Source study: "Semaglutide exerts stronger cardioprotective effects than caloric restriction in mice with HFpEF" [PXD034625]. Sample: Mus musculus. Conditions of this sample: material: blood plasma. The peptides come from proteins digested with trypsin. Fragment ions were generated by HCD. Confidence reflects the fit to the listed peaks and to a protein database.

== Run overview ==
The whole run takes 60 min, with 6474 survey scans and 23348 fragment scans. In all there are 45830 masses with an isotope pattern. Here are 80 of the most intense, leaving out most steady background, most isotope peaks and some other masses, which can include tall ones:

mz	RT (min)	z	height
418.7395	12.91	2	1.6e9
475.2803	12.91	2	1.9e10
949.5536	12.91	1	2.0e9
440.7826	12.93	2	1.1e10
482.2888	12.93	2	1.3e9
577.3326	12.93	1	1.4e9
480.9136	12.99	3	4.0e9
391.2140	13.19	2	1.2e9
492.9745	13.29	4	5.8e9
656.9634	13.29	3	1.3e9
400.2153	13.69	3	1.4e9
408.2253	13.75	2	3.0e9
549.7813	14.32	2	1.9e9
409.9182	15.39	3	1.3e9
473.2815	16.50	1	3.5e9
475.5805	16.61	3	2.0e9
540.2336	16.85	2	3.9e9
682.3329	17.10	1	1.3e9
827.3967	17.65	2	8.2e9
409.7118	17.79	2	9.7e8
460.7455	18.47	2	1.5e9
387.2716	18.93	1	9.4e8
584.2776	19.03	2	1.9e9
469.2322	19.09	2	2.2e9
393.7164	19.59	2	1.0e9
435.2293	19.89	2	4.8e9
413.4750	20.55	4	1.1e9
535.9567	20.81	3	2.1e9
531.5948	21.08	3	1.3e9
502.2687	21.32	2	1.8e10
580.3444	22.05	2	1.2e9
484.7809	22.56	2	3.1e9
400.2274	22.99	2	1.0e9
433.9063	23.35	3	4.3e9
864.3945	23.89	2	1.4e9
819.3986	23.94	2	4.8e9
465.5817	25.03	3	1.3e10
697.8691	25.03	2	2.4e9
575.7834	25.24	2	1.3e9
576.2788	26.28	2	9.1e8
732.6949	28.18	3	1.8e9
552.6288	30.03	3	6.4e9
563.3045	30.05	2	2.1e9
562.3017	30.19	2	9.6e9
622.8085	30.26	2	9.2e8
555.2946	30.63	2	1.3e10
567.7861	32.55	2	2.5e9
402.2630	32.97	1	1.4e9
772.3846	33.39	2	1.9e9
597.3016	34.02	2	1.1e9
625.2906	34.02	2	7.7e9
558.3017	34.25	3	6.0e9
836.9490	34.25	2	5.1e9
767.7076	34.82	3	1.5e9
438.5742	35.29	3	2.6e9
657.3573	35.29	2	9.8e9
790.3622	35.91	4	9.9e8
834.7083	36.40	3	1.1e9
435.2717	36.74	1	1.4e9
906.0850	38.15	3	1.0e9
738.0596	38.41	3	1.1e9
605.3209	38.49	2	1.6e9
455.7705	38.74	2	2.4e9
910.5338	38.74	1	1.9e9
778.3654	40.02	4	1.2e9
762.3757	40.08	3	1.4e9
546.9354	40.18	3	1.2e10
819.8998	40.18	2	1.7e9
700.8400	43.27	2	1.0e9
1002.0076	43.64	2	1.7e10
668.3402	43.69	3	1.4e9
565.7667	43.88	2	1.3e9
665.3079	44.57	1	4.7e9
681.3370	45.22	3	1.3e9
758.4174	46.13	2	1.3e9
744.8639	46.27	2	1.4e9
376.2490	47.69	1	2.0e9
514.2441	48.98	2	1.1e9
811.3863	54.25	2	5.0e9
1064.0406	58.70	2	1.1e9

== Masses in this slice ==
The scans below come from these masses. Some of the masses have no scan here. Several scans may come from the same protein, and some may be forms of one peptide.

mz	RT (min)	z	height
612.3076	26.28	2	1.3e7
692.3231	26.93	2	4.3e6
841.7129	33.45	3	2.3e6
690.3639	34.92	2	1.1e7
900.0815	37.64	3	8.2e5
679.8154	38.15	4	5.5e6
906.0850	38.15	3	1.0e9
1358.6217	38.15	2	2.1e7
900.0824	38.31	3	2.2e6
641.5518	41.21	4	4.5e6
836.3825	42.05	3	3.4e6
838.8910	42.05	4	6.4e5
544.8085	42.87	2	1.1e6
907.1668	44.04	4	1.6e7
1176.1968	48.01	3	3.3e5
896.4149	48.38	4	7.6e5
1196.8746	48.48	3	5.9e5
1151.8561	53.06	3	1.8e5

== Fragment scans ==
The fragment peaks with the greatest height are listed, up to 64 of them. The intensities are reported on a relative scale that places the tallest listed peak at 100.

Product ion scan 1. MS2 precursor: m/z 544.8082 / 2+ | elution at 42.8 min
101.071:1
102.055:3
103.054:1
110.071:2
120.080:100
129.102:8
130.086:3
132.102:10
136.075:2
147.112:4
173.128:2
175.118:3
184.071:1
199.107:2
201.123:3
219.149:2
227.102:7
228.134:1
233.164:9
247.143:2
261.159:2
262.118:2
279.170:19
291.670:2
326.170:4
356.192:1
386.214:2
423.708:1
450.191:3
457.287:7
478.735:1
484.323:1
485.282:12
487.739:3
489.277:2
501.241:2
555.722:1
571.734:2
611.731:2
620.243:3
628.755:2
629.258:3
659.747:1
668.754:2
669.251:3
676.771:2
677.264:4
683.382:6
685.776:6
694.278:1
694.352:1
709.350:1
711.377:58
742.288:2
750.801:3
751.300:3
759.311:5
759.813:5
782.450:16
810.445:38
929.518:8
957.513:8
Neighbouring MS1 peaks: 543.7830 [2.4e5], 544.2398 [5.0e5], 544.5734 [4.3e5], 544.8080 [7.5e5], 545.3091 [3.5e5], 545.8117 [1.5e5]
Interpretation: RTQVPEVFL (very strong)
Assigned peaks:
101.071:1 immonium Q
102.055:3 immonium E
103.054:1 n/a
110.071:2 n/a
120.080:100 immonium F
129.102:8 n/a
130.086:3 n/a
132.102:10 y1
136.075:2 n/a
147.112:4 n/a
173.128:2 n/a
175.118:3 n/a
184.071:1 n/a
199.107:2 PE-CO internal
201.123:3 n/a
219.149:2 VF-CO internal
227.102:7 PE internal
228.134:1 QV internal
233.164:9 n/a
247.143:2 VF internal
261.159:2 y2-H2O
262.118:2 n/a
279.170:19 y2
291.670:2 b5²⁺
326.170:4 VPE internal
356.192:1 b6²⁺
386.214:2 b3
423.708:1 n/a
450.191:3 n/a
457.287:7 a4
478.735:1 n/a
484.323:1 n/a
485.282:12 b4
487.739:3 n/a
489.277:2 n/a
501.241:2 n/a
555.722:1 n/a
571.734:2 n/a
611.731:2 n/a
620.243:3 n/a
628.755:2 n/a
629.258:3 n/a
659.747:1 n/a
668.754:2 n/a
669.251:3 n/a
676.771:2 n/a
677.264:4 n/a
683.382:6 a6
685.776:6 n/a
694.278:1 n/a
694.352:1 b6-NH3
709.350:1 n/a
711.377:58 b6
742.288:2 n/a
750.801:3 n/a
751.300:3 n/a
759.311:5 n/a
759.813:5 n/a
782.450:16 a7
810.445:38 b7
929.518:8 a8
957.513:8 b8

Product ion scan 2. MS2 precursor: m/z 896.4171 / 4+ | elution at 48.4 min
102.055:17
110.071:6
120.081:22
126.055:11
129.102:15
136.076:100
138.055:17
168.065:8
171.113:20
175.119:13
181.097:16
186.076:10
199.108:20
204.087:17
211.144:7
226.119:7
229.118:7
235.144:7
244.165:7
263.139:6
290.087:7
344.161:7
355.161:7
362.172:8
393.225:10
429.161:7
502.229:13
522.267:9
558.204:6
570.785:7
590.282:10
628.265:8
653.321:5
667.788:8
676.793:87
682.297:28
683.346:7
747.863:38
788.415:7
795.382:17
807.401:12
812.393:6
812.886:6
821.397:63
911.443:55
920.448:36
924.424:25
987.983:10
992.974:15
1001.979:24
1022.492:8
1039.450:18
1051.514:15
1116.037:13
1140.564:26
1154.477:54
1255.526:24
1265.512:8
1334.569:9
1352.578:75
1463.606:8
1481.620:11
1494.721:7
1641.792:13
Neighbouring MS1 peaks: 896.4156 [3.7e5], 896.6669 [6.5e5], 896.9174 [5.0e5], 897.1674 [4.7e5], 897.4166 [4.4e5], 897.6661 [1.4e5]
Interpretation: KLC[Carbamidomethyl]MAALSHQPQEFPTYVEPTN[Deamidated]DEIC[Carbamidomethyl]EAFR (very strong)
Assigned peaks:
102.055:17 immonium E
110.071:6 immonium H
120.081:22 immonium F
126.055:11 n/a
129.102:15 n/a
136.076:100 immonium Y
138.055:17 n/a
168.065:8 n/a
171.113:20 PT-CO internal
175.119:13 y1
181.097:16 PT-H2O internal
186.076:10 n/a
199.108:20 PT internal
204.087:17 n/a
211.144:7 n/a
226.119:7 QP internal
229.118:7 VE internal
235.144:7 YV-CO internal
244.165:7 n/a
263.139:6 YV internal
290.087:7 n/a
344.161:7 PTY-H2O internal
355.161:7 PQE internal
362.172:8 PTY internal
393.225:10 y3
429.161:7 PTN[Deamidated]D internal
502.229:13 PQEF internal
522.267:9 y4
558.204:6 PTN[Deamidated]DE internal
570.785:7 b10²⁺
590.282:10 PTYVE internal
628.265:8 y10²⁺
653.321:5 n/a
667.788:8 y11-H2O²⁺
676.793:87 y11²⁺
682.297:28 y5
683.346:7 b12²⁺
747.863:38 b13²⁺
788.415:7 b7
795.382:17 y6
807.401:12 n/a
812.393:6 b14-H2O²⁺
812.886:6 b14-NH3²⁺
821.397:63 b14²⁺
911.443:55 b16-H2O²⁺
920.448:36 b16²⁺
924.424:25 y7
987.983:10 n/a
992.974:15 b17-H2O²⁺
1001.979:24 b17²⁺
1022.492:8 n/a
1039.450:18 y8
1051.514:15 b18²⁺
1116.037:13 b19²⁺
1140.564:26 b10
1154.477:54 y9
1255.526:24 y10
1265.512:8 n/a
1334.569:9 y11-H2O
1352.578:75 y11
1463.606:8 y12-H2O
1481.620:11 y12
1494.721:7 b13
1641.792:13 b14

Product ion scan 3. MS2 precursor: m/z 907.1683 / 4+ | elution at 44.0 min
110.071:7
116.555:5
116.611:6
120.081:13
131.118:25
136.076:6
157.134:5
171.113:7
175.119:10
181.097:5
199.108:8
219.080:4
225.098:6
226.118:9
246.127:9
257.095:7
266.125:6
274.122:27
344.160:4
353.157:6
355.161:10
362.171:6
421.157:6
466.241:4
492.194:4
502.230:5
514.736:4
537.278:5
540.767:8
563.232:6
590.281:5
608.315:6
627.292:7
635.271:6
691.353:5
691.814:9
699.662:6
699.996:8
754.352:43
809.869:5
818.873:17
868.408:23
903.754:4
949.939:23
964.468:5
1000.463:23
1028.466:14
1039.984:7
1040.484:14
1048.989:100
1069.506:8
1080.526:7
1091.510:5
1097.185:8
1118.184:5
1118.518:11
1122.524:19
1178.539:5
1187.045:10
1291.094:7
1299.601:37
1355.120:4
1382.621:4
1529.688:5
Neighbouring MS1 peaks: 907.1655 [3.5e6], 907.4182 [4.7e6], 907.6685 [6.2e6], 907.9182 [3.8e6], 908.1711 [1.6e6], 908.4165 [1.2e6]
Interpretation: LC[Carbamidomethyl]M[Oxidation]AALSHQPQEFPTYVEPTNDEIC[Carbamidomethyl]EAFRR (very strong)
Assigned peaks:
110.071:7 immonium H
116.555:5 n/a
116.611:6 n/a
120.081:13 immonium F
131.118:25 n/a
136.076:6 immonium Y
157.134:5 n/a
171.113:7 PT-CO internal
175.119:10 y1
181.097:5 PT-H2O internal
199.108:8 PT internal
219.080:4 M[Oxidation]A internal
225.098:6 SH internal
226.118:9 QP internal
246.127:9 a2
257.095:7 n/a
266.125:6 HQ internal
274.122:27 b2
344.160:4 PTY-H2O internal
353.157:6 SHQ internal
355.161:10 PQE internal
362.171:6 PTY internal
421.157:6 b3
466.241:4 LSHQ internal
492.194:4 b4
502.230:5 PQEF internal
514.736:4 b9²⁺
537.278:5 n/a
540.767:8 y8²⁺
563.232:6 b5
590.281:5 PTYVE internal
608.315:6 n/a
627.292:7 b11²⁺
635.271:6 n/a
691.353:5 n/a
691.814:9 b12²⁺
699.662:6 y17³⁺
699.996:8 y17³⁺ isotope
754.352:43 y12²⁺
809.869:5 y13-H2O²⁺
818.873:17 y13²⁺
868.408:23 y14²⁺
903.754:4 n/a
949.939:23 y15²⁺
964.468:5 b9-CH4SO
1000.463:23 y16²⁺
1028.466:14 b9
1039.984:7 y17-H2O²⁺
1040.484:14 y17-NH3²⁺
1048.989:100 y17²⁺
1069.506:8 n/a
1080.526:7 y8
1091.510:5 n/a
1097.185:8 n/a
1118.184:5 y28³⁺
1118.518:11 y28³⁺ isotope
1122.524:19 y18²⁺
1178.539:5 n/a
1187.045:10 y19²⁺
1291.094:7 y21-NH3²⁺
1299.601:37 y21²⁺
1355.120:4 y22-NH3²⁺
1382.621:4 b12
1529.688:5 b13

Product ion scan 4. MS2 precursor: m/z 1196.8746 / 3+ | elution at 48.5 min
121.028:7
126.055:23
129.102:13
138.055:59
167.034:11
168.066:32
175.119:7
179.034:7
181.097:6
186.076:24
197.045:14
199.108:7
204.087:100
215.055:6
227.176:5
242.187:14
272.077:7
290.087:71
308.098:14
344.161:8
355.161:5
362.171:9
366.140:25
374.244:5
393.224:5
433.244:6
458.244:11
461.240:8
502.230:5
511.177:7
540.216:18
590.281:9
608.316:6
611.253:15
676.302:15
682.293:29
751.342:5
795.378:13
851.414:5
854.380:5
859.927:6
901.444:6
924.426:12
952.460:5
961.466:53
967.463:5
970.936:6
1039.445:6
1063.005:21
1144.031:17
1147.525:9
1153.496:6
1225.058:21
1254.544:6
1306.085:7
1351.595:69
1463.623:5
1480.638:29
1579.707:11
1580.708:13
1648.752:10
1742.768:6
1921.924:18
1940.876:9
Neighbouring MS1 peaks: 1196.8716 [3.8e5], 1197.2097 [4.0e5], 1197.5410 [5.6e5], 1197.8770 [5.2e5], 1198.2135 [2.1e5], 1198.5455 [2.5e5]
Against scan 2, this peptide measures about 5.96 Da heavier. Recurring here: that scan's y1, y3, y7 and y8.
Interpretation: KLC[Trioxidation]M[Oxidation]AALSHQPQEFPTYVEPTNDEIC[Carbamidomethyl]EAFR (strong)
Assigned peaks:
121.028:7 n/a
126.055:23 n/a
129.102:13 n/a
138.055:59 n/a
167.034:11 n/a
168.066:32 n/a
175.119:7 y1
179.034:7 n/a
181.097:6 n/a
186.076:24 n/a
197.045:14 n/a
199.108:7 n/a
204.087:100 n/a
215.055:6 n/a
227.176:5 n/a
242.187:14 b2
272.077:7 n/a
290.087:71 n/a
308.098:14 n/a
344.161:8 PTY-H2O internal
355.161:5 PQE internal
362.171:9 PTY internal
366.140:25 n/a
374.244:5 n/a
393.224:5 y3
433.244:6 n/a
458.244:11 n/a
461.240:8 PTYV internal
502.230:5 PQEF internal
511.177:7 n/a
540.216:18 b4
590.281:9 PTYVE internal
608.316:6 n/a
611.253:15 b5
676.302:15 y11²⁺
682.293:29 b6
751.342:5 b13²⁺
795.378:13 b7
851.414:5 n/a
854.380:5 n/a
859.927:6 n/a
901.444:6 n/a
924.426:12 y7
952.460:5 n/a
961.466:53 n/a
967.463:5 n/a
970.936:6 y16²⁺
1039.445:6 y8
1063.005:21 n/a
1144.031:17 n/a
1147.525:9 b10
1153.496:6 y9
1225.058:21 n/a
1254.544:6 y10
1306.085:7 n/a
1351.595:69 y11
1463.623:5 y12-NH3
1480.638:29 y12
1579.707:11 y13
1580.708:13 y13 isotope
1648.752:10 b14
1742.768:6 y14
1921.924:18 n/a
1940.876:9 y16

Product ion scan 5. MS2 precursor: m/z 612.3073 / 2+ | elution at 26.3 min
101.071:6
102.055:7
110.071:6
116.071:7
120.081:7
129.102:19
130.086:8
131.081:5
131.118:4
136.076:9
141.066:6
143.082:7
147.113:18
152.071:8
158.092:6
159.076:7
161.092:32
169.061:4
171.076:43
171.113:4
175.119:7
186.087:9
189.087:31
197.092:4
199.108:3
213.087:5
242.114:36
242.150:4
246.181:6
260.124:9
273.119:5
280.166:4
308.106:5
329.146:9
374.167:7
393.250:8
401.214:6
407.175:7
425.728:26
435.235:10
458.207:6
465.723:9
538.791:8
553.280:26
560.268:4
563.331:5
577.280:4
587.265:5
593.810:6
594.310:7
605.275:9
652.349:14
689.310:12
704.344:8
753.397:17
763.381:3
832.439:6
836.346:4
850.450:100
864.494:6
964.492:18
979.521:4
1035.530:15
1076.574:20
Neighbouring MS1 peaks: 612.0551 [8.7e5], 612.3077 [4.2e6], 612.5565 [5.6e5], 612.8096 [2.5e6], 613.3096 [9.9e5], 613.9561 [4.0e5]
Interpretation: TSANPTVC[Carbamidomethyl]FVK (very strong)
Assigned peaks:
101.071:6 n/a
102.055:7 n/a
110.071:6 n/a
116.071:7 n/a
120.081:7 immonium F
129.102:19 y1-H2O
130.086:8 y1-NH3
131.081:5 SA-CO internal
131.118:4 n/a
136.076:9 n/a
141.066:6 SA-H2O internal
143.082:7 n/a
147.113:18 y1
152.071:8 n/a
158.092:6 AN-CO internal
159.076:7 SA internal
161.092:32 a2
169.061:4 n/a
171.076:43 b2-H2O
171.113:4 PT-CO internal
175.119:7 n/a
186.087:9 AN internal
189.087:31 b2
197.092:4 n/a
199.108:3 PT internal
213.087:5 n/a
242.114:36 b3-H2O
242.150:4 n/a
246.181:6 y2
260.124:9 b3
273.119:5 SAN internal
280.166:4 n/a
308.106:5 C[Carbamidomethyl]F internal
329.146:9 n/a
374.167:7 b4
393.250:8 y3
401.214:6 n/a
407.175:7 VC[Carbamidomethyl]F internal
425.728:26 y7²⁺
435.235:10 n/a
458.207:6 PTVC[Carbamidomethyl] internal
465.723:9 n/a
538.791:8 n/a
553.280:26 y4
560.268:4 n/a
563.331:5 n/a
577.280:4 n/a
587.265:5 n/a
593.810:6 n/a
594.310:7 n/a
605.275:9 PTVC[Carbamidomethyl]F internal
652.349:14 y5
689.310:12 n/a
704.344:8 PTVC[Carbamidomethyl]FV internal
753.397:17 y6
763.381:3 n/a
832.439:6 y7-H2O
836.346:4 n/a
850.450:100 y7
864.494:6 n/a
964.492:18 y8
979.521:4 n/a
1035.530:15 y9
1076.574:20 n/a

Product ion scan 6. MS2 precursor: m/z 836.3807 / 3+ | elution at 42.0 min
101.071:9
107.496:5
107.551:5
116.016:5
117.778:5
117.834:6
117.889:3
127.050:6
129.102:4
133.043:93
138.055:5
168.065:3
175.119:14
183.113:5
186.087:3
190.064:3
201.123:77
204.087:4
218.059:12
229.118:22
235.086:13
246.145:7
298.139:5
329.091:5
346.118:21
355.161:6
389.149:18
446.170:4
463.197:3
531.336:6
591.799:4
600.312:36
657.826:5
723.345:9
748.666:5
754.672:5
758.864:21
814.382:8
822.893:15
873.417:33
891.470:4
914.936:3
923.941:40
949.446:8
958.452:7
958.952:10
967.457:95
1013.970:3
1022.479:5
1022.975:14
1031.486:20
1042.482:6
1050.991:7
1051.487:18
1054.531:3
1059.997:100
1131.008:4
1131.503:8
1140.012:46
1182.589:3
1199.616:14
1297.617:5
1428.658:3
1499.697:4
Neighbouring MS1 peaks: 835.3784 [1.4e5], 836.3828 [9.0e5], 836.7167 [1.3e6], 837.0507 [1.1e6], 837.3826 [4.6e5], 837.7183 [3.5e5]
Interpretation: DLC[Carbamidomethyl]GQSTTQAMDQYTFELSRR (very strong)
Assigned peaks:
101.071:9 immonium Q
107.496:5 n/a
107.551:5 n/a
116.016:5 n/a
117.778:5 n/a
117.834:6 n/a
117.889:3 n/a
127.050:6 n/a
129.102:4 n/a
133.043:93 immonium C(cam)
138.055:5 n/a
168.065:3 n/a
175.119:14 y1
183.113:5 n/a
186.087:3 GQ internal
190.064:3 C[Carbamidomethyl]G-CO internal
201.123:77 a2
204.087:4 n/a
218.059:12 C[Carbamidomethyl]G internal
229.118:22 b2
235.086:13 n/a
246.145:7 n/a
298.139:5 n/a
329.091:5 n/a
346.118:21 C[Carbamidomethyl]GQ internal
355.161:6 n/a
389.149:18 b3
446.170:4 b4
463.197:3 n/a
531.336:6 y4
591.799:4 y9-NH3²⁺
600.312:36 y9²⁺
657.826:5 y10²⁺
723.345:9 y11²⁺
748.666:5 n/a
754.672:5 n/a
758.864:21 y12²⁺
814.382:8 y13-NH3²⁺
822.893:15 y13²⁺
873.417:33 y14²⁺
891.470:4 y7-NH3
914.936:3 y15-H2O²⁺
923.941:40 y15²⁺
949.446:8 n/a
958.452:7 y16-H2O²⁺
958.952:10 y16-NH3²⁺
967.457:95 y16²⁺
1013.970:3 n/a
1022.479:5 y17-H2O²⁺
1022.975:14 y17-NH3²⁺
1031.486:20 y17²⁺
1042.482:6 n/a
1050.991:7 y18-H2O²⁺
1051.487:18 y18-NH3²⁺
1054.531:3 y8-NH3
1059.997:100 y18²⁺
1131.008:4 y19-H2O²⁺
1131.503:8 y19-NH3²⁺
1140.012:46 y19²⁺
1182.589:3 y9-NH3
1199.616:14 y9
1297.617:5 y10-NH3
1428.658:3 y11-NH3
1499.697:4 y12-NH3

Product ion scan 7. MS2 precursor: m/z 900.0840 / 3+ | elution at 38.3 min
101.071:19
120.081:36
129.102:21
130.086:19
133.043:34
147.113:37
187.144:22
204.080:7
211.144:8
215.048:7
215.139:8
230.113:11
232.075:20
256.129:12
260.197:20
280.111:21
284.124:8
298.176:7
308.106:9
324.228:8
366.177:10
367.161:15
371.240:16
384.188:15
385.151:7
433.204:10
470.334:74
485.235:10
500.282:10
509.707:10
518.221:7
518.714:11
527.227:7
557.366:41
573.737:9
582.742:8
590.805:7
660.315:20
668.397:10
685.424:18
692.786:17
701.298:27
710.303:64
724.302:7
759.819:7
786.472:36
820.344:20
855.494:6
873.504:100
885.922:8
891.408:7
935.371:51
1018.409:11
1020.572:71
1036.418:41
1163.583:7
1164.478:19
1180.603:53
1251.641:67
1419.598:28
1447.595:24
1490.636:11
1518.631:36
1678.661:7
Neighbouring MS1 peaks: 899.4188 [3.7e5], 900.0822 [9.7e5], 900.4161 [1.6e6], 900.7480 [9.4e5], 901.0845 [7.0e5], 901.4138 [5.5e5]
Interpretation: TLREC[Carbamidomethyl]C[Carbamidomethyl]DTQD[Dehydrated]SVAC[Carbamidomethyl]FSTQSPLLK (weak); alternatively TLREC[Carbamidomethyl]C[Carbamidomethyl]DTQDS[Dehydrated]VAC[Carbamidomethyl]FSTQSPLLK (very weak)
The fragments leave the site open.
Assigned peaks, taking the likeliest candidate:
101.071:19 immonium Q
120.081:36 immonium F
129.102:21 y1-H2O
130.086:19 y1-NH3
133.043:34 immonium C(cam)
147.113:37 y1
187.144:22 y3²⁺
204.080:7 AC[Carbamidomethyl]-CO internal
211.144:8 PL internal
215.048:7 n/a
215.139:8 b2
230.113:11 TQ internal
232.075:20 AC[Carbamidomethyl] internal
256.129:12 n/a
260.197:20 y2
280.111:21 C[Carbamidomethyl]F-CO internal
284.124:8 D[Dehydrated]SV internal
298.176:7 SPL internal
308.106:9 C[Carbamidomethyl]F internal
324.228:8 PLL internal
366.177:10 n/a
367.161:15 n/a
371.240:16 b3
384.188:15 n/a
385.151:7 n/a
433.204:10 n/a
470.334:74 y4
485.235:10 n/a
500.282:10 b4
509.707:10 b8-H2O²⁺
518.221:7 n/a
518.714:11 b8²⁺
527.227:7 n/a
557.366:41 y5
573.737:9 b9-H2O²⁺
582.742:8 b9²⁺
590.805:7 y10²⁺
660.315:20 b5
668.397:10 y6-NH3
685.424:18 y6
692.786:17 n/a
701.298:27 n/a
710.303:64 n/a
724.302:7 b12²⁺
759.819:7 b13²⁺
786.472:36 y7
820.344:20 b6
855.494:6 y8-H2O
873.504:100 y8
885.922:8 n/a
891.408:7 n/a
935.371:51 b7
1018.409:11 b8-H2O
1020.572:71 y9
1036.418:41 b8
1163.583:7 y10-NH3
1164.478:19 b9
1180.603:53 y10
1251.641:67 y11
1419.598:28 a12
1447.595:24 b12
1490.636:11 a13
1518.631:36 b13
1678.661:7 b14

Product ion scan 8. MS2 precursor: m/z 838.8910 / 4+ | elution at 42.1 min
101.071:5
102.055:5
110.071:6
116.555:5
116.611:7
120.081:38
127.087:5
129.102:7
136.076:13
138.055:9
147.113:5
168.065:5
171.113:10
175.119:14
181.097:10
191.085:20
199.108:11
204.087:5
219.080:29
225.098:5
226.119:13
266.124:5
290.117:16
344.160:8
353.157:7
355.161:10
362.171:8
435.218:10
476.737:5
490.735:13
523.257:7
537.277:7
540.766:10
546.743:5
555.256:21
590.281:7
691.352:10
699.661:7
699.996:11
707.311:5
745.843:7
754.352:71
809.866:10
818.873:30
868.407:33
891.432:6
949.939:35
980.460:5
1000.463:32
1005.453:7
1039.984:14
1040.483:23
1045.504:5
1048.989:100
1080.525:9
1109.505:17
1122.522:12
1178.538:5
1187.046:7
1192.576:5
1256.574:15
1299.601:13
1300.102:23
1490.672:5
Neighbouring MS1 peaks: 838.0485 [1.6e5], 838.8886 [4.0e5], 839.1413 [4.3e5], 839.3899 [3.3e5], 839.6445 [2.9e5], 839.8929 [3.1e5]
Relative to scan 3, this peptide measures about 273.11 Da lighter. The peaks in common include that scan's y14²⁺, y15²⁺, y16²⁺, y17²⁺, y17³⁺, y18²⁺, y19²⁺ and y21²⁺. Shifted by that mass, divided by the ion's charge: scan 3's b4 to 219.080 (b2 here), b5 to 290.117 (b3 here), b11²⁺ to 490.735 (b9²⁺ here), b12 to 1109.505 (b10 here), b12²⁺ to 555.256 (b10²⁺ here).
Interpretation: M[Oxidation]AALSHQPQEFPTYVEPTNDEIC[Carbamidomethyl]EAFRR (strong)
Assigned peaks:
101.071:5 immonium Q
102.055:5 immonium E
110.071:6 immonium H
116.555:5 n/a
116.611:7 n/a
120.081:38 immonium F
127.087:5 n/a
129.102:7 n/a
136.076:13 immonium Y
138.055:9 n/a
147.113:5 n/a
168.065:5 n/a
171.113:10 PT-CO internal
175.119:14 y1
181.097:10 PT-H2O internal
191.085:20 a2
199.108:11 PT internal
204.087:5 n/a
219.080:29 b2
225.098:5 SH internal
226.119:13 b3-CH4SO
266.124:5 HQ internal
290.117:16 b3
344.160:8 PTY-H2O internal
353.157:7 SHQ internal
355.161:10 PQE internal
362.171:8 PTY internal
435.218:10 n/a
476.737:5 n/a
490.735:13 b9²⁺
523.257:7 n/a
537.277:7 n/a
540.766:10 y8²⁺
546.743:5 b10-NH3²⁺
555.256:21 b10²⁺
590.281:7 PTYVE internal
691.352:10 b7-CH4SO
699.661:7 y17³⁺
699.996:11 y17³⁺ isotope
707.311:5 n/a
745.843:7 y12-NH3²⁺
754.352:71 y12²⁺
809.866:10 y13-H2O²⁺
818.873:30 y13²⁺
868.407:33 y14²⁺
891.432:6 n/a
949.939:35 y15²⁺
980.460:5 b9
1000.463:32 y16²⁺
1005.453:7 n/a
1039.984:14 y17-H2O²⁺
1040.483:23 y17-NH3²⁺
1045.504:5 b10-CH4SO
1048.989:100 y17²⁺
1080.525:9 y8
1109.505:17 b10
1122.522:12 y18²⁺
1178.538:5 n/a
1187.046:7 y19²⁺
1192.576:5 b11-CH4SO
1256.574:15 b11
1299.601:13 y21²⁺
1300.102:23 y21²⁺ isotope
1490.672:5 y12-NH3

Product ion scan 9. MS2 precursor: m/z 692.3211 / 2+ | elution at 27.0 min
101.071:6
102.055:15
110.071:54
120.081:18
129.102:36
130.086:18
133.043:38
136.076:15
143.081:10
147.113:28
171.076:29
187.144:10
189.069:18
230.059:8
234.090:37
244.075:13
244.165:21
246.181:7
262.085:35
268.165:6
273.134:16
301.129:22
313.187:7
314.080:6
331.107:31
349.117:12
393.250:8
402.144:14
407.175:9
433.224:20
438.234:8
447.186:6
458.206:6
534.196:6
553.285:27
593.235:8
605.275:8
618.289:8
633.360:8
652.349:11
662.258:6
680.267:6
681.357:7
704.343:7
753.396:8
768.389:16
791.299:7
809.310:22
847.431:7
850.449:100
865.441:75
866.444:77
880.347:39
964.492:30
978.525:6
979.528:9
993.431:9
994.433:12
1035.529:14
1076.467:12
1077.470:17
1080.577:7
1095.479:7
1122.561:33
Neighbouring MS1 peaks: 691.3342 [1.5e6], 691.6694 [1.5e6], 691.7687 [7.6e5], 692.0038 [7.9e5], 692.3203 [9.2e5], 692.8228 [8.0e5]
Compared with scan 5, this peptide measures about 160.03 Da heavier. Shared peaks include scan 5's y2, y3, y4, y5, y6, y7, y8 and y9. Moved by the same mass: that scan's b2 to 349.117 (b3 here), b4 to 534.196 (b5 here).
Interpretation: C[Carbamidomethyl]TSANPTVC[Carbamidomethyl]FVK (very strong)
Assigned peaks:
101.071:6 n/a
102.055:15 n/a
110.071:54 n/a
120.081:18 immonium F
129.102:36 y1-H2O
130.086:18 y1-NH3
133.043:38 a1
136.076:15 n/a
143.081:10 n/a
147.113:28 y1
171.076:29 n/a
187.144:10 n/a
189.069:18 n/a
230.059:8 n/a
234.090:37 a2
244.075:13 b2-H2O
244.165:21 n/a
246.181:7 y2
262.085:35 b2
268.165:6 n/a
273.134:16 n/a
301.129:22 n/a
313.187:7 n/a
314.080:6 n/a
331.107:31 b3-H2O
349.117:12 b3
393.250:8 y3
402.144:14 b4-H2O
407.175:9 VC[Carbamidomethyl]F internal
433.224:20 n/a
438.234:8 n/a
447.186:6 n/a
458.206:6 PTVC[Carbamidomethyl] internal
534.196:6 b5
553.285:27 y4
593.235:8 n/a
605.275:8 PTVC[Carbamidomethyl]F internal
618.289:8 n/a
633.360:8 n/a
652.349:11 y5
662.258:6 n/a
680.267:6 n/a
681.357:7 n/a
704.343:7 PTVC[Carbamidomethyl]FV internal
753.396:8 y6
768.389:16 n/a
791.299:7 n/a
809.310:22 n/a
847.431:7 n/a
850.449:100 y7
865.441:75 n/a
866.444:77 n/a
880.347:39 n/a
964.492:30 y8
978.525:6 n/a
979.528:9 n/a
993.431:9 n/a
994.433:12 n/a
1035.529:14 y9
1076.467:12 n/a
1077.470:17 n/a
1080.577:7 n/a
1095.479:7 n/a
1122.561:33 y10

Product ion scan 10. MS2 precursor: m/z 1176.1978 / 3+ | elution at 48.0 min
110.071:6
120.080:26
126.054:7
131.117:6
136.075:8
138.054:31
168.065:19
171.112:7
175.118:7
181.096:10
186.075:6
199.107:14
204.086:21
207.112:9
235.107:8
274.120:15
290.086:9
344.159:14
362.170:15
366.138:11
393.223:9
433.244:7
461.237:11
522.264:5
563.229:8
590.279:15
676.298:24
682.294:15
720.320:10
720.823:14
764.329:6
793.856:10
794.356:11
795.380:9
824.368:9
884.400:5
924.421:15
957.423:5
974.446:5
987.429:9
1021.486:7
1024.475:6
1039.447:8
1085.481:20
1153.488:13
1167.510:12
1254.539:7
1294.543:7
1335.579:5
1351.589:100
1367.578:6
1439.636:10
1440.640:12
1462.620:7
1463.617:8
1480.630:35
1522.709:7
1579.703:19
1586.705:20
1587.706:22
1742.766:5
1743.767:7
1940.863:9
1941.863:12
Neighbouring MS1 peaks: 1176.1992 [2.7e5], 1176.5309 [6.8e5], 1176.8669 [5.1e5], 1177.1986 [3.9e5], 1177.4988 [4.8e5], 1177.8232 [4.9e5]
Against scan 3, the neutral mass is about 99.07 Da lighter. Recurring here: that scan's b2, b5 and y1.
Interpretation: LC[Carbamidomethyl]M[Oxidation]AALSH[Carbamidomethyl]QPQEFPTYVEPTNDEIC[Carbamidomethyl]EAFR (moderate)
Assigned peaks:
110.071:6 immonium H
120.080:26 immonium F
126.054:7 n/a
131.117:6 n/a
136.075:8 immonium Y
138.054:31 n/a
168.065:19 n/a
171.112:7 PT-CO internal
175.118:7 y1
181.096:10 PT-H2O internal
186.075:6 n/a
199.107:14 PT internal
204.086:21 n/a
207.112:9 n/a
235.107:8 n/a
274.120:15 b2
290.086:9 n/a
344.159:14 PTY-H2O internal
362.170:15 PTY internal
366.138:11 n/a
393.223:9 y3
433.244:7 n/a
461.237:11 PTYV internal
522.264:5 y4
563.229:8 b5
590.279:15 PTYVE internal
676.298:24 y11²⁺
682.294:15 y5
720.320:10 b12²⁺
720.823:14 b12²⁺ isotope
764.329:6 n/a
793.856:10 b13²⁺
794.356:11 b13²⁺ isotope
795.380:9 y6
824.368:9 n/a
884.400:5 n/a
924.421:15 y7
957.423:5 b8
974.446:5 n/a
987.429:9 n/a
1021.486:7 b9-CH4SO
1024.475:6 n/a
1039.447:8 y8
1085.481:20 b9
1153.488:13 y9
1167.510:12 n/a
1254.539:7 y10
1294.543:7 n/a
1335.579:5 n/a
1351.589:100 y11
1367.578:6 n/a
1439.636:10 b12
1440.640:12 b12 isotope
1462.620:7 y12-H2O
1463.617:8 y12-NH3
1480.630:35 y12
1522.709:7 b13-CH4SO
1579.703:19 y13
1586.705:20 b13
1587.706:22 b13 isotope
1742.766:5 y14
1743.767:7 y14 isotope
1940.863:9 y16
1941.863:12 y16 isotope

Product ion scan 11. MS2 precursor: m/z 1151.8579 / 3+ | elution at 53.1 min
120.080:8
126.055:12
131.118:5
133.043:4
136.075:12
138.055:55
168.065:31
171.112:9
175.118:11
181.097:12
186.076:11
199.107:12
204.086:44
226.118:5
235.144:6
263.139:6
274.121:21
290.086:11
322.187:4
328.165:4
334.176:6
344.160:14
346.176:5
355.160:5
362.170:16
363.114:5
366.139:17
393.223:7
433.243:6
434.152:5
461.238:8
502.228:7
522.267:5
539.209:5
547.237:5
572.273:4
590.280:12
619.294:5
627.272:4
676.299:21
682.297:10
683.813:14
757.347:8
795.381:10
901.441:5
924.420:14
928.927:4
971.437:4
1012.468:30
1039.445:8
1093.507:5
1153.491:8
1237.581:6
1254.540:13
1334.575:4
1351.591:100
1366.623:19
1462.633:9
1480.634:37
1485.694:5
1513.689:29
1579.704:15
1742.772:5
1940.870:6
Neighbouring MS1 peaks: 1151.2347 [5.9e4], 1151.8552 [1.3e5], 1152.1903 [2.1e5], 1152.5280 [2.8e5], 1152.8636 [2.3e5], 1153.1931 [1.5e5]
Compared with scan 2, this peptide measures about 129.09 Da lighter. Recurring here: scan 2's y1, y3, y4, y5, y6, y7 and y8.
Interpretation: LC[Carbamidomethyl]MAALSHQPQEFPTYVEPTNDEIC[Carbamidomethyl]EAFR (very strong)
Assigned peaks:
120.080:8 immonium F
126.055:12 n/a
131.118:5 n/a
133.043:4 immonium C(cam)
136.075:12 immonium Y
138.055:55 n/a
168.065:31 n/a
171.112:9 PT-CO internal
175.118:11 y1
181.097:12 PT-H2O internal
186.076:11 n/a
199.107:12 PT internal
204.086:44 n/a
226.118:5 QP internal
235.144:6 YV-CO internal
263.139:6 YV internal
274.121:21 b2
290.086:11 n/a
322.187:4 y2
328.165:4 FPT-H2O internal
334.176:6 n/a
344.160:14 PTY-H2O internal
346.176:5 FPT internal
355.160:5 PQE internal
362.170:16 PTY internal
363.114:5 C[Carbamidomethyl]MA internal
366.139:17 n/a
393.223:7 y3
433.243:6 n/a
434.152:5 C[Carbamidomethyl]MAA internal
461.238:8 PTYV internal
502.228:7 PQEF internal
522.267:5 y4
539.209:5 n/a
547.237:5 b5
572.273:4 n/a
590.280:12 PTYVE internal
619.294:5 b11²⁺
627.272:4 n/a
676.299:21 y11²⁺
682.297:10 y5
683.813:14 b12²⁺
757.347:8 b13²⁺
795.381:10 y6
901.441:5 n/a
924.420:14 y7
928.927:4 b16-H2O²⁺
971.437:4 n/a
1012.468:30 b9
1039.445:8 y8
1093.507:5 n/a
1153.491:8 y9
1237.581:6 b11
1254.540:13 y10
1334.575:4 y11-NH3
1351.591:100 y11
1366.623:19 b12
1462.633:9 y12-H2O
1480.634:37 y12
1485.694:5 a13
1513.689:29 b13
1579.704:15 y13
1742.772:5 y14
1940.870:6 y16

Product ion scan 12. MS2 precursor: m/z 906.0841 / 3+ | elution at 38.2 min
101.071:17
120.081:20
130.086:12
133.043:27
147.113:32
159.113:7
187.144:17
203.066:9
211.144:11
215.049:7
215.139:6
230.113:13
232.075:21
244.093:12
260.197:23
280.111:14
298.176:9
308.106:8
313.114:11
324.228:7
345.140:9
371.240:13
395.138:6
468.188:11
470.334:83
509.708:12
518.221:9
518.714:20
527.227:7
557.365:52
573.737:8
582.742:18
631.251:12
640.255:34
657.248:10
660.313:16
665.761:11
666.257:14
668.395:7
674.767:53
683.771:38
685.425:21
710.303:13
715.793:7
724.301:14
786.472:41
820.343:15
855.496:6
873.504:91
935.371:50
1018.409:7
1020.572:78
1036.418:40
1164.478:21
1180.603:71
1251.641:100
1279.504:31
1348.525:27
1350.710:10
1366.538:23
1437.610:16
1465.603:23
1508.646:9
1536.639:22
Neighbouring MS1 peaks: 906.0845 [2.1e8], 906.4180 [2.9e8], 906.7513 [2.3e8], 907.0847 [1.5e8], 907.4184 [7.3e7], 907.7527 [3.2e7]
Interpretation: TLREC[Carbamidomethyl]C[Carbamidomethyl]DTQDSVAC[Carbamidomethyl]FSTQSPLLK (very strong)
Assigned peaks:
101.071:17 immonium Q
120.081:20 immonium F
130.086:12 y1-NH3
133.043:27 immonium C(cam)
147.113:32 y1
159.113:7 n/a
187.144:17 y3²⁺
203.066:9 DS internal
211.144:11 PL internal
215.049:7 n/a
215.139:6 b2
230.113:13 TQ internal
232.075:21 AC[Carbamidomethyl] internal
244.093:12 QD internal
260.197:23 y2
280.111:14 C[Carbamidomethyl]F-CO internal
298.176:9 SPL internal
308.106:8 C[Carbamidomethyl]F internal
313.114:11 n/a
324.228:7 PLL internal
345.140:9 DTQ internal
371.240:13 b3
395.138:6 C[Carbamidomethyl]FS internal
468.188:11 b7²⁺
470.334:83 y4
509.708:12 b8-H2O²⁺
518.221:9 n/a
518.714:20 b8²⁺
527.227:7 n/a
557.365:52 y5
573.737:8 b9-H2O²⁺
582.742:18 b9²⁺
631.251:12 b10-H2O²⁺
640.255:34 b10²⁺
657.248:10 n/a
660.313:16 b5
665.761:11 n/a
666.257:14 n/a
668.395:7 y6-NH3
674.767:53 b11-H2O²⁺
683.771:38 b11²⁺
685.425:21 y6
710.303:13 n/a
715.793:7 n/a
724.301:14 b12-H2O²⁺
786.472:41 y7
820.343:15 b6
855.496:6 y8-H2O
873.504:91 y8
935.371:50 b7
1018.409:7 b8-H2O
1020.572:78 y9
1036.418:40 b8
1164.478:21 b9
1180.603:71 y10
1251.641:100 y11
1279.504:31 b10
1348.525:27 b11-H2O
1350.710:10 y12
1366.538:23 b11
1437.610:16 a12
1465.603:23 b12
1508.646:9 a13
1536.639:22 b13

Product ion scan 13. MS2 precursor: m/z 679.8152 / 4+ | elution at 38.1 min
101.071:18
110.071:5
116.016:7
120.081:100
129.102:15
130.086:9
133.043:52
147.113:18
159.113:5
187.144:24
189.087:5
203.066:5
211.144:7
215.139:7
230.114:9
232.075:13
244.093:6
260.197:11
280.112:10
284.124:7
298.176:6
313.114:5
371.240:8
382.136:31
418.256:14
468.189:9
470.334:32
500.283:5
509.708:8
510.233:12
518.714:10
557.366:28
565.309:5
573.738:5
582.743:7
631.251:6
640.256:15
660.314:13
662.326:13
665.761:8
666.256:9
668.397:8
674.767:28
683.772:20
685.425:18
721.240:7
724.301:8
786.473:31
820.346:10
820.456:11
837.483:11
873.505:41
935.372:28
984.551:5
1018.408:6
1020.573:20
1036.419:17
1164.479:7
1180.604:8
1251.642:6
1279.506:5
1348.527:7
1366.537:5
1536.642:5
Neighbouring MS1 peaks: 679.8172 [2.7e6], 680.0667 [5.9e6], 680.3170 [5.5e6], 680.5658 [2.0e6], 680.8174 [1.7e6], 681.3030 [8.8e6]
The same neutral mass as scan 12, at another charge and at about the same time. Shared peaks include scan 12's y4, y5, y6, y7, y8, y9, y10 and y11.
Interpretation: TLREC[Carbamidomethyl]C[Carbamidomethyl]DTQDSVAC[Carbamidomethyl]FSTQSPLLK (very strong)
Assigned peaks:
101.071:18 immonium Q
110.071:5 n/a
116.016:7 n/a
120.081:100 immonium F
129.102:15 y1-H2O
130.086:9 y1-NH3
133.043:52 immonium C(cam)
147.113:18 y1
159.113:5 n/a
187.144:24 y3²⁺
189.087:5 ST internal
203.066:5 DS internal
211.144:7 PL internal
215.139:7 b2
230.114:9 TQ internal
232.075:13 AC[Carbamidomethyl] internal
244.093:6 QD internal
260.197:11 y2
280.112:10 n/a
284.124:7 n/a
298.176:6 SPL internal
313.114:5 n/a
371.240:8 b3
382.136:31 n/a
418.256:14 n/a
468.189:9 b7²⁺
470.334:32 y4
500.283:5 b4
509.708:8 b8-H2O²⁺
510.233:12 n/a
518.714:10 b8²⁺
557.366:28 y5
565.309:5 n/a
573.738:5 b9-H2O²⁺
582.743:7 b9²⁺
631.251:6 b10-H2O²⁺
640.256:15 b10²⁺
660.314:13 b5
662.326:13 n/a
665.761:8 n/a
666.256:9 n/a
668.397:8 y6-NH3
674.767:28 b11-H2O²⁺
683.772:20 b11²⁺
685.425:18 y6
721.240:7 n/a
724.301:8 b12-H2O²⁺
786.473:31 y7
820.346:10 b6
820.456:11 n/a
837.483:11 n/a
873.505:41 y8
935.372:28 b7
984.551:5 n/a
1018.408:6 b8-H2O
1020.573:20 y9
1036.419:17 b8
1164.479:7 b9
1180.604:8 y10
1251.642:6 y11
1279.506:5 b10
1348.527:7 b11-H2O
1366.537:5 b11
1536.642:5 b13

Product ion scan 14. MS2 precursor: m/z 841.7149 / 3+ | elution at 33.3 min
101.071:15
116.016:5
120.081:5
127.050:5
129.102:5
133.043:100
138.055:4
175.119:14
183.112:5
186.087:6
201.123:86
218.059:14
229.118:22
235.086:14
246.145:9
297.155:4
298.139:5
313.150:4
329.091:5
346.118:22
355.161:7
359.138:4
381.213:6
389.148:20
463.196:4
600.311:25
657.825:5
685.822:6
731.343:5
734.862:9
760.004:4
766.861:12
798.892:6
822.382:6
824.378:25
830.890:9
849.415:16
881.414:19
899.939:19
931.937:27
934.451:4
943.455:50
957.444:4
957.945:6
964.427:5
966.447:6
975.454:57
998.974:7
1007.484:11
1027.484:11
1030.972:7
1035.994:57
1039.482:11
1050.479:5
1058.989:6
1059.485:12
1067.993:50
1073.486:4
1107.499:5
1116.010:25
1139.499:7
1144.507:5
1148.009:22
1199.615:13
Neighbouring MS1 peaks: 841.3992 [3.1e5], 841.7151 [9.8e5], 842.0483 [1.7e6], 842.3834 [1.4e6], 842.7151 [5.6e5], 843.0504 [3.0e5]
Relative to scan 6, the neutral mass is about 16.00 Da heavier. Recurring here: that scan's b2, b3, y1, y9, y9²⁺ and y10²⁺. Shifted by that mass, divided by the ion's charge: that scan's y11²⁺ to 731.343, y12²⁺ to 766.861, y13²⁺ to 830.890, y14²⁺ to 881.414, y15²⁺ to 931.937.
Interpretation: DLC[Carbamidomethyl]GQSTTQAM[Oxidation]DQYTFELSRR (very strong)
Assigned peaks:
101.071:15 immonium Q
116.016:5 n/a
120.081:5 immonium F
127.050:5 n/a
129.102:5 n/a
133.043:100 immonium C(cam)
138.055:4 n/a
175.119:14 y1
183.112:5 n/a
186.087:6 GQ internal
201.123:86 a2
218.059:14 C[Carbamidomethyl]G internal
229.118:22 b2
235.086:14 n/a
246.145:9 n/a
297.155:4 n/a
298.139:5 n/a
313.150:4 n/a
329.091:5 n/a
346.118:22 C[Carbamidomethyl]GQ internal
355.161:7 n/a
359.138:4 n/a
381.213:6 n/a
389.148:20 b3
463.196:4 n/a
600.311:25 y9²⁺
657.825:5 y10²⁺
685.822:6 n/a
731.343:5 y11²⁺
734.862:9 y12-CH4SO²⁺
760.004:4 n/a
766.861:12 y12²⁺
798.892:6 y13-CH4SO²⁺
822.382:6 y13-NH3²⁺
824.378:25 n/a
830.890:9 y13²⁺
849.415:16 y14-CH4SO²⁺
881.414:19 y14²⁺
899.939:19 y15-CH4SO²⁺
931.937:27 y15²⁺
934.451:4 n/a
943.455:50 y16-CH4SO²⁺
957.444:4 n/a
957.945:6 n/a
964.427:5 n/a
966.447:6 y16-H2O²⁺
975.454:57 y16²⁺
998.974:7 n/a
1007.484:11 y17-CH4SO²⁺
1027.484:11 n/a
1030.972:7 y17-NH3²⁺
1035.994:57 y18-CH4SO²⁺
1039.482:11 y17²⁺
1050.479:5 n/a
1058.989:6 y18-H2O²⁺
1059.485:12 y18-NH3²⁺
1067.993:50 y18²⁺
1073.486:4 n/a
1107.499:5 n/a
1116.010:25 y19-CH4SO²⁺
1139.499:7 y19-NH3²⁺
1144.507:5 n/a
1148.009:22 y19²⁺
1199.615:13 y9

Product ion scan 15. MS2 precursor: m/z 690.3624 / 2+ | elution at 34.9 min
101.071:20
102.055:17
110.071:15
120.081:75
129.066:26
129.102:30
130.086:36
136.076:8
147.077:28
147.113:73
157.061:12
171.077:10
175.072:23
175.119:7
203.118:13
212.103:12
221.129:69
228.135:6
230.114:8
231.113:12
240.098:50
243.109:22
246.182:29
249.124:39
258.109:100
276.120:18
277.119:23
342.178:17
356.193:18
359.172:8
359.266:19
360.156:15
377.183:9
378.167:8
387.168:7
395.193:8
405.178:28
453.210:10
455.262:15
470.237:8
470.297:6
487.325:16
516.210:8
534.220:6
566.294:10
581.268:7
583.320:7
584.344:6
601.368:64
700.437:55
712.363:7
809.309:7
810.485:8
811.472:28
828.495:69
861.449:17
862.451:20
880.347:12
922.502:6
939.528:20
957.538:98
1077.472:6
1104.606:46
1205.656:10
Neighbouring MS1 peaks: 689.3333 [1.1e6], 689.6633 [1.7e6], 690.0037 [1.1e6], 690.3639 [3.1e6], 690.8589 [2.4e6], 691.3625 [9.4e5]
Interpretation: SSTFEQVNQLVK (very strong)
Assigned peaks:
101.071:20 immonium Q
102.055:17 immonium E
110.071:15 n/a
120.081:75 immonium F
129.066:26 n/a
129.102:30 y1-H2O
130.086:36 y1-NH3
136.076:8 n/a
147.077:28 a2
147.113:73 y1
157.061:12 b2-H2O
171.077:10 n/a
175.072:23 b2
175.119:7 n/a
203.118:13 n/a
212.103:12 n/a
221.129:69 TF-CO internal
228.135:6 QV internal
230.114:8 n/a
231.113:12 TF-H2O internal
240.098:50 n/a
243.109:22 NQ internal
246.182:29 y2
249.124:39 TF internal
258.109:100 b3-H2O
276.120:18 b3
277.119:23 FE internal
342.178:17 QVN internal
356.193:18 NQL internal
359.172:8 n/a
359.266:19 y3
360.156:15 TFE-H2O internal
377.183:9 n/a
378.167:8 TFE internal
387.168:7 n/a
395.193:8 n/a
405.178:28 b4-H2O
453.210:10 n/a
455.262:15 VNQL internal
470.237:8 QVNQ internal
470.297:6 y4-NH3
487.325:16 y4
516.210:8 n/a
534.220:6 b5-H2O
566.294:10 n/a
581.268:7 n/a
583.320:7 n/a
584.344:6 y5-NH3
601.368:64 y5
700.437:55 y6
712.363:7 n/a
809.309:7 n/a
810.485:8 n/a
811.472:28 y7-NH3
828.495:69 y7
861.449:17 n/a
862.451:20 n/a
880.347:12 n/a
922.502:6 n/a
939.528:20 y8-H2O
957.538:98 y8
1077.472:6 n/a
1104.606:46 y9
1205.656:10 y10

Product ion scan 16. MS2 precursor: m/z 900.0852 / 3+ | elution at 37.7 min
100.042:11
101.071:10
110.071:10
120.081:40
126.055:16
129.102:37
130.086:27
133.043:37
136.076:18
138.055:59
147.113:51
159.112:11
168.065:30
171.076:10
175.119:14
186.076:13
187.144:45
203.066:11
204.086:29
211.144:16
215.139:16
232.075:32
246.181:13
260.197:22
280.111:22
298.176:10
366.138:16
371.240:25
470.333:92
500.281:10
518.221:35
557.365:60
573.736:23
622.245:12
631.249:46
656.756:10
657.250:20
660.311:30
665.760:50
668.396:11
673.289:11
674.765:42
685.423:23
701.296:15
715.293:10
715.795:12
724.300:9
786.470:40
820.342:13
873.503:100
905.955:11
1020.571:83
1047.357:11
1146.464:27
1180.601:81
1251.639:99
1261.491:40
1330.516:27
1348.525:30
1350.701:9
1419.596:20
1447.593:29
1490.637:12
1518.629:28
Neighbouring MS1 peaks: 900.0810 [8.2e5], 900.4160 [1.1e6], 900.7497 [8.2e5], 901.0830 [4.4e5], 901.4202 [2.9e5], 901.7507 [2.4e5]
Relative to scan 12, this peptide measures about 18.00 Da lighter. The peaks in common include that scan's y5, y6, y7, y8, y9, y10, y11 and y12. Shifted by that mass, divided by the ion's charge: that scan's b9 to 1146.464, b9²⁺ to 573.736, b10 to 1261.491, b10²⁺ to 631.249, b11 to 1348.525.
Interpretation: TLREC[Carbamidomethyl]C[Carbamidomethyl]D[Dehydrated]TQDSVAC[Carbamidomethyl]FSTQSPLLK (weak); alternatively TLREC[Carbamidomethyl]C[Carbamidomethyl]DT[Dehydrated]QDSVAC[Carbamidomethyl]FSTQSPLLK (very weak)
The fragments leave the site open.
Assigned peaks, taking the likeliest candidate:
100.042:11 n/a
101.071:10 immonium Q
110.071:10 n/a
120.081:40 immonium F
126.055:16 n/a
129.102:37 y1-H2O
130.086:27 y1-NH3
133.043:37 immonium C(cam)
136.076:18 n/a
138.055:59 n/a
147.113:51 y1
159.112:11 n/a
168.065:30 n/a
171.076:10 n/a
175.119:14 n/a
186.076:13 n/a
187.144:45 y3²⁺
203.066:11 DS internal
204.086:29 n/a
211.144:16 PL internal
215.139:16 b2
232.075:32 AC[Carbamidomethyl] internal
246.181:13 n/a
260.197:22 y2
280.111:22 n/a
298.176:10 SPL internal
366.138:16 n/a
371.240:25 b3
470.333:92 y4
500.281:10 b4
518.221:35 n/a
557.365:60 y5
573.736:23 b9²⁺
622.245:12 b10-H2O²⁺
631.249:46 b10²⁺
656.756:10 n/a
657.250:20 n/a
660.311:30 b5
665.760:50 b11-H2O²⁺
668.396:11 y6-NH3
673.289:11 n/a
674.765:42 b11²⁺
685.423:23 y6
701.296:15 n/a
715.293:10 b12-H2O²⁺
715.795:12 b12-H2O²⁺ isotope
724.300:9 b12²⁺
786.470:40 y7
820.342:13 b6
873.503:100 y8
905.955:11 n/a
1020.571:83 y9
1047.357:11 n/a
1146.464:27 b9
1180.601:81 y10
1251.639:99 y11
1261.491:40 b10
1330.516:27 b11-H2O
1348.525:30 b11
1350.701:9 y12
1419.596:20 a12
1447.593:29 b12
1490.637:12 a13
1518.629:28 b13

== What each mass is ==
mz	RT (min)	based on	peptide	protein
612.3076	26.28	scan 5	TSANPTVC[Carbamidomethyl]FVK	Gc
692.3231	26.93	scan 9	C[Carbamidomethyl]TSANPTVC[Carbamidomethyl]FVK	Gc
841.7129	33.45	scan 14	DLC[Carbamidomethyl]GQSTTQAM[Oxidation]DQYTFELSRR	Gc
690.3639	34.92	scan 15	SSTFEQVNQLVK	Gc
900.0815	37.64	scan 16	TLREC[Carbamidomethyl]C[Carbamidomethyl]D[Dehydrated]TQDSVAC[Carbamidomethyl]FSTQSPLLK (site uncertain)	Gc
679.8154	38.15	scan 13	TLREC[Carbamidomethyl]C[Carbamidomethyl]DTQDSVAC[Carbamidomethyl]FSTQSPLLK	Gc
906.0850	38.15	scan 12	TLREC[Carbamidomethyl]C[Carbamidomethyl]DTQDSVAC[Carbamidomethyl]FSTQSPLLK	Gc
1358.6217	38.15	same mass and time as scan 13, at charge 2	TLREC[Carbamidomethyl]C[Carbamidomethyl]DTQDSVAC[Carbamidomethyl]FSTQSPLLK	Gc
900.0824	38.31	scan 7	TLREC[Carbamidomethyl]C[Carbamidomethyl]DTQD[Dehydrated]SVAC[Carbamidomethyl]FSTQSPLLK (site uncertain)	Gc
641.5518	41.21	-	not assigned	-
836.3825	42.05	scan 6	DLC[Carbamidomethyl]GQSTTQAMDQYTFELSRR	Gc
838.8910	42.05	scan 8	M[Oxidation]AALSHQPQEFPTYVEPTNDEIC[Carbamidomethyl]EAFRR	Gc
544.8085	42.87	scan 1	RTQVPEVFL	Gc
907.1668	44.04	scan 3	LC[Carbamidomethyl]M[Oxidation]AALSHQPQEFPTYVEPTNDEIC[Carbamidomethyl]EAFRR	Gc
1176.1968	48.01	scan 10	LC[Carbamidomethyl]M[Oxidation]AALSH[Carbamidomethyl]QPQEFPTYVEPTNDEIC[Carbamidomethyl]EAFR (uncertain)	Gc, if the peptide is right
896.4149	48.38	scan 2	KLC[Carbamidomethyl]MAALSHQPQEFPTYVEPTN[Deamidated]DEIC[Carbamidomethyl]EAFR	Gc
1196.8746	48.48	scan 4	KLC[Trioxidation]M[Oxidation]AALSHQPQEFPTYVEPTNDEIC[Carbamidomethyl]EAFR	Gc
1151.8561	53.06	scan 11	LC[Carbamidomethyl]MAALSHQPQEFPTYVEPTNDEIC[Carbamidomethyl]EAFR	Gc

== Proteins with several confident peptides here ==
- Scans 1, 2, 3, 4, 5, 6, 7, 8, 9, 11, 12, 13, 14, 15 and 16: 10 peptides of Vitamin D-binding protein (Gc, P21614). These scans cover residues 54-65, 120-150, 190-201, 333-361 and 371-393 of its 476 residues. Scan 10 may belong here too.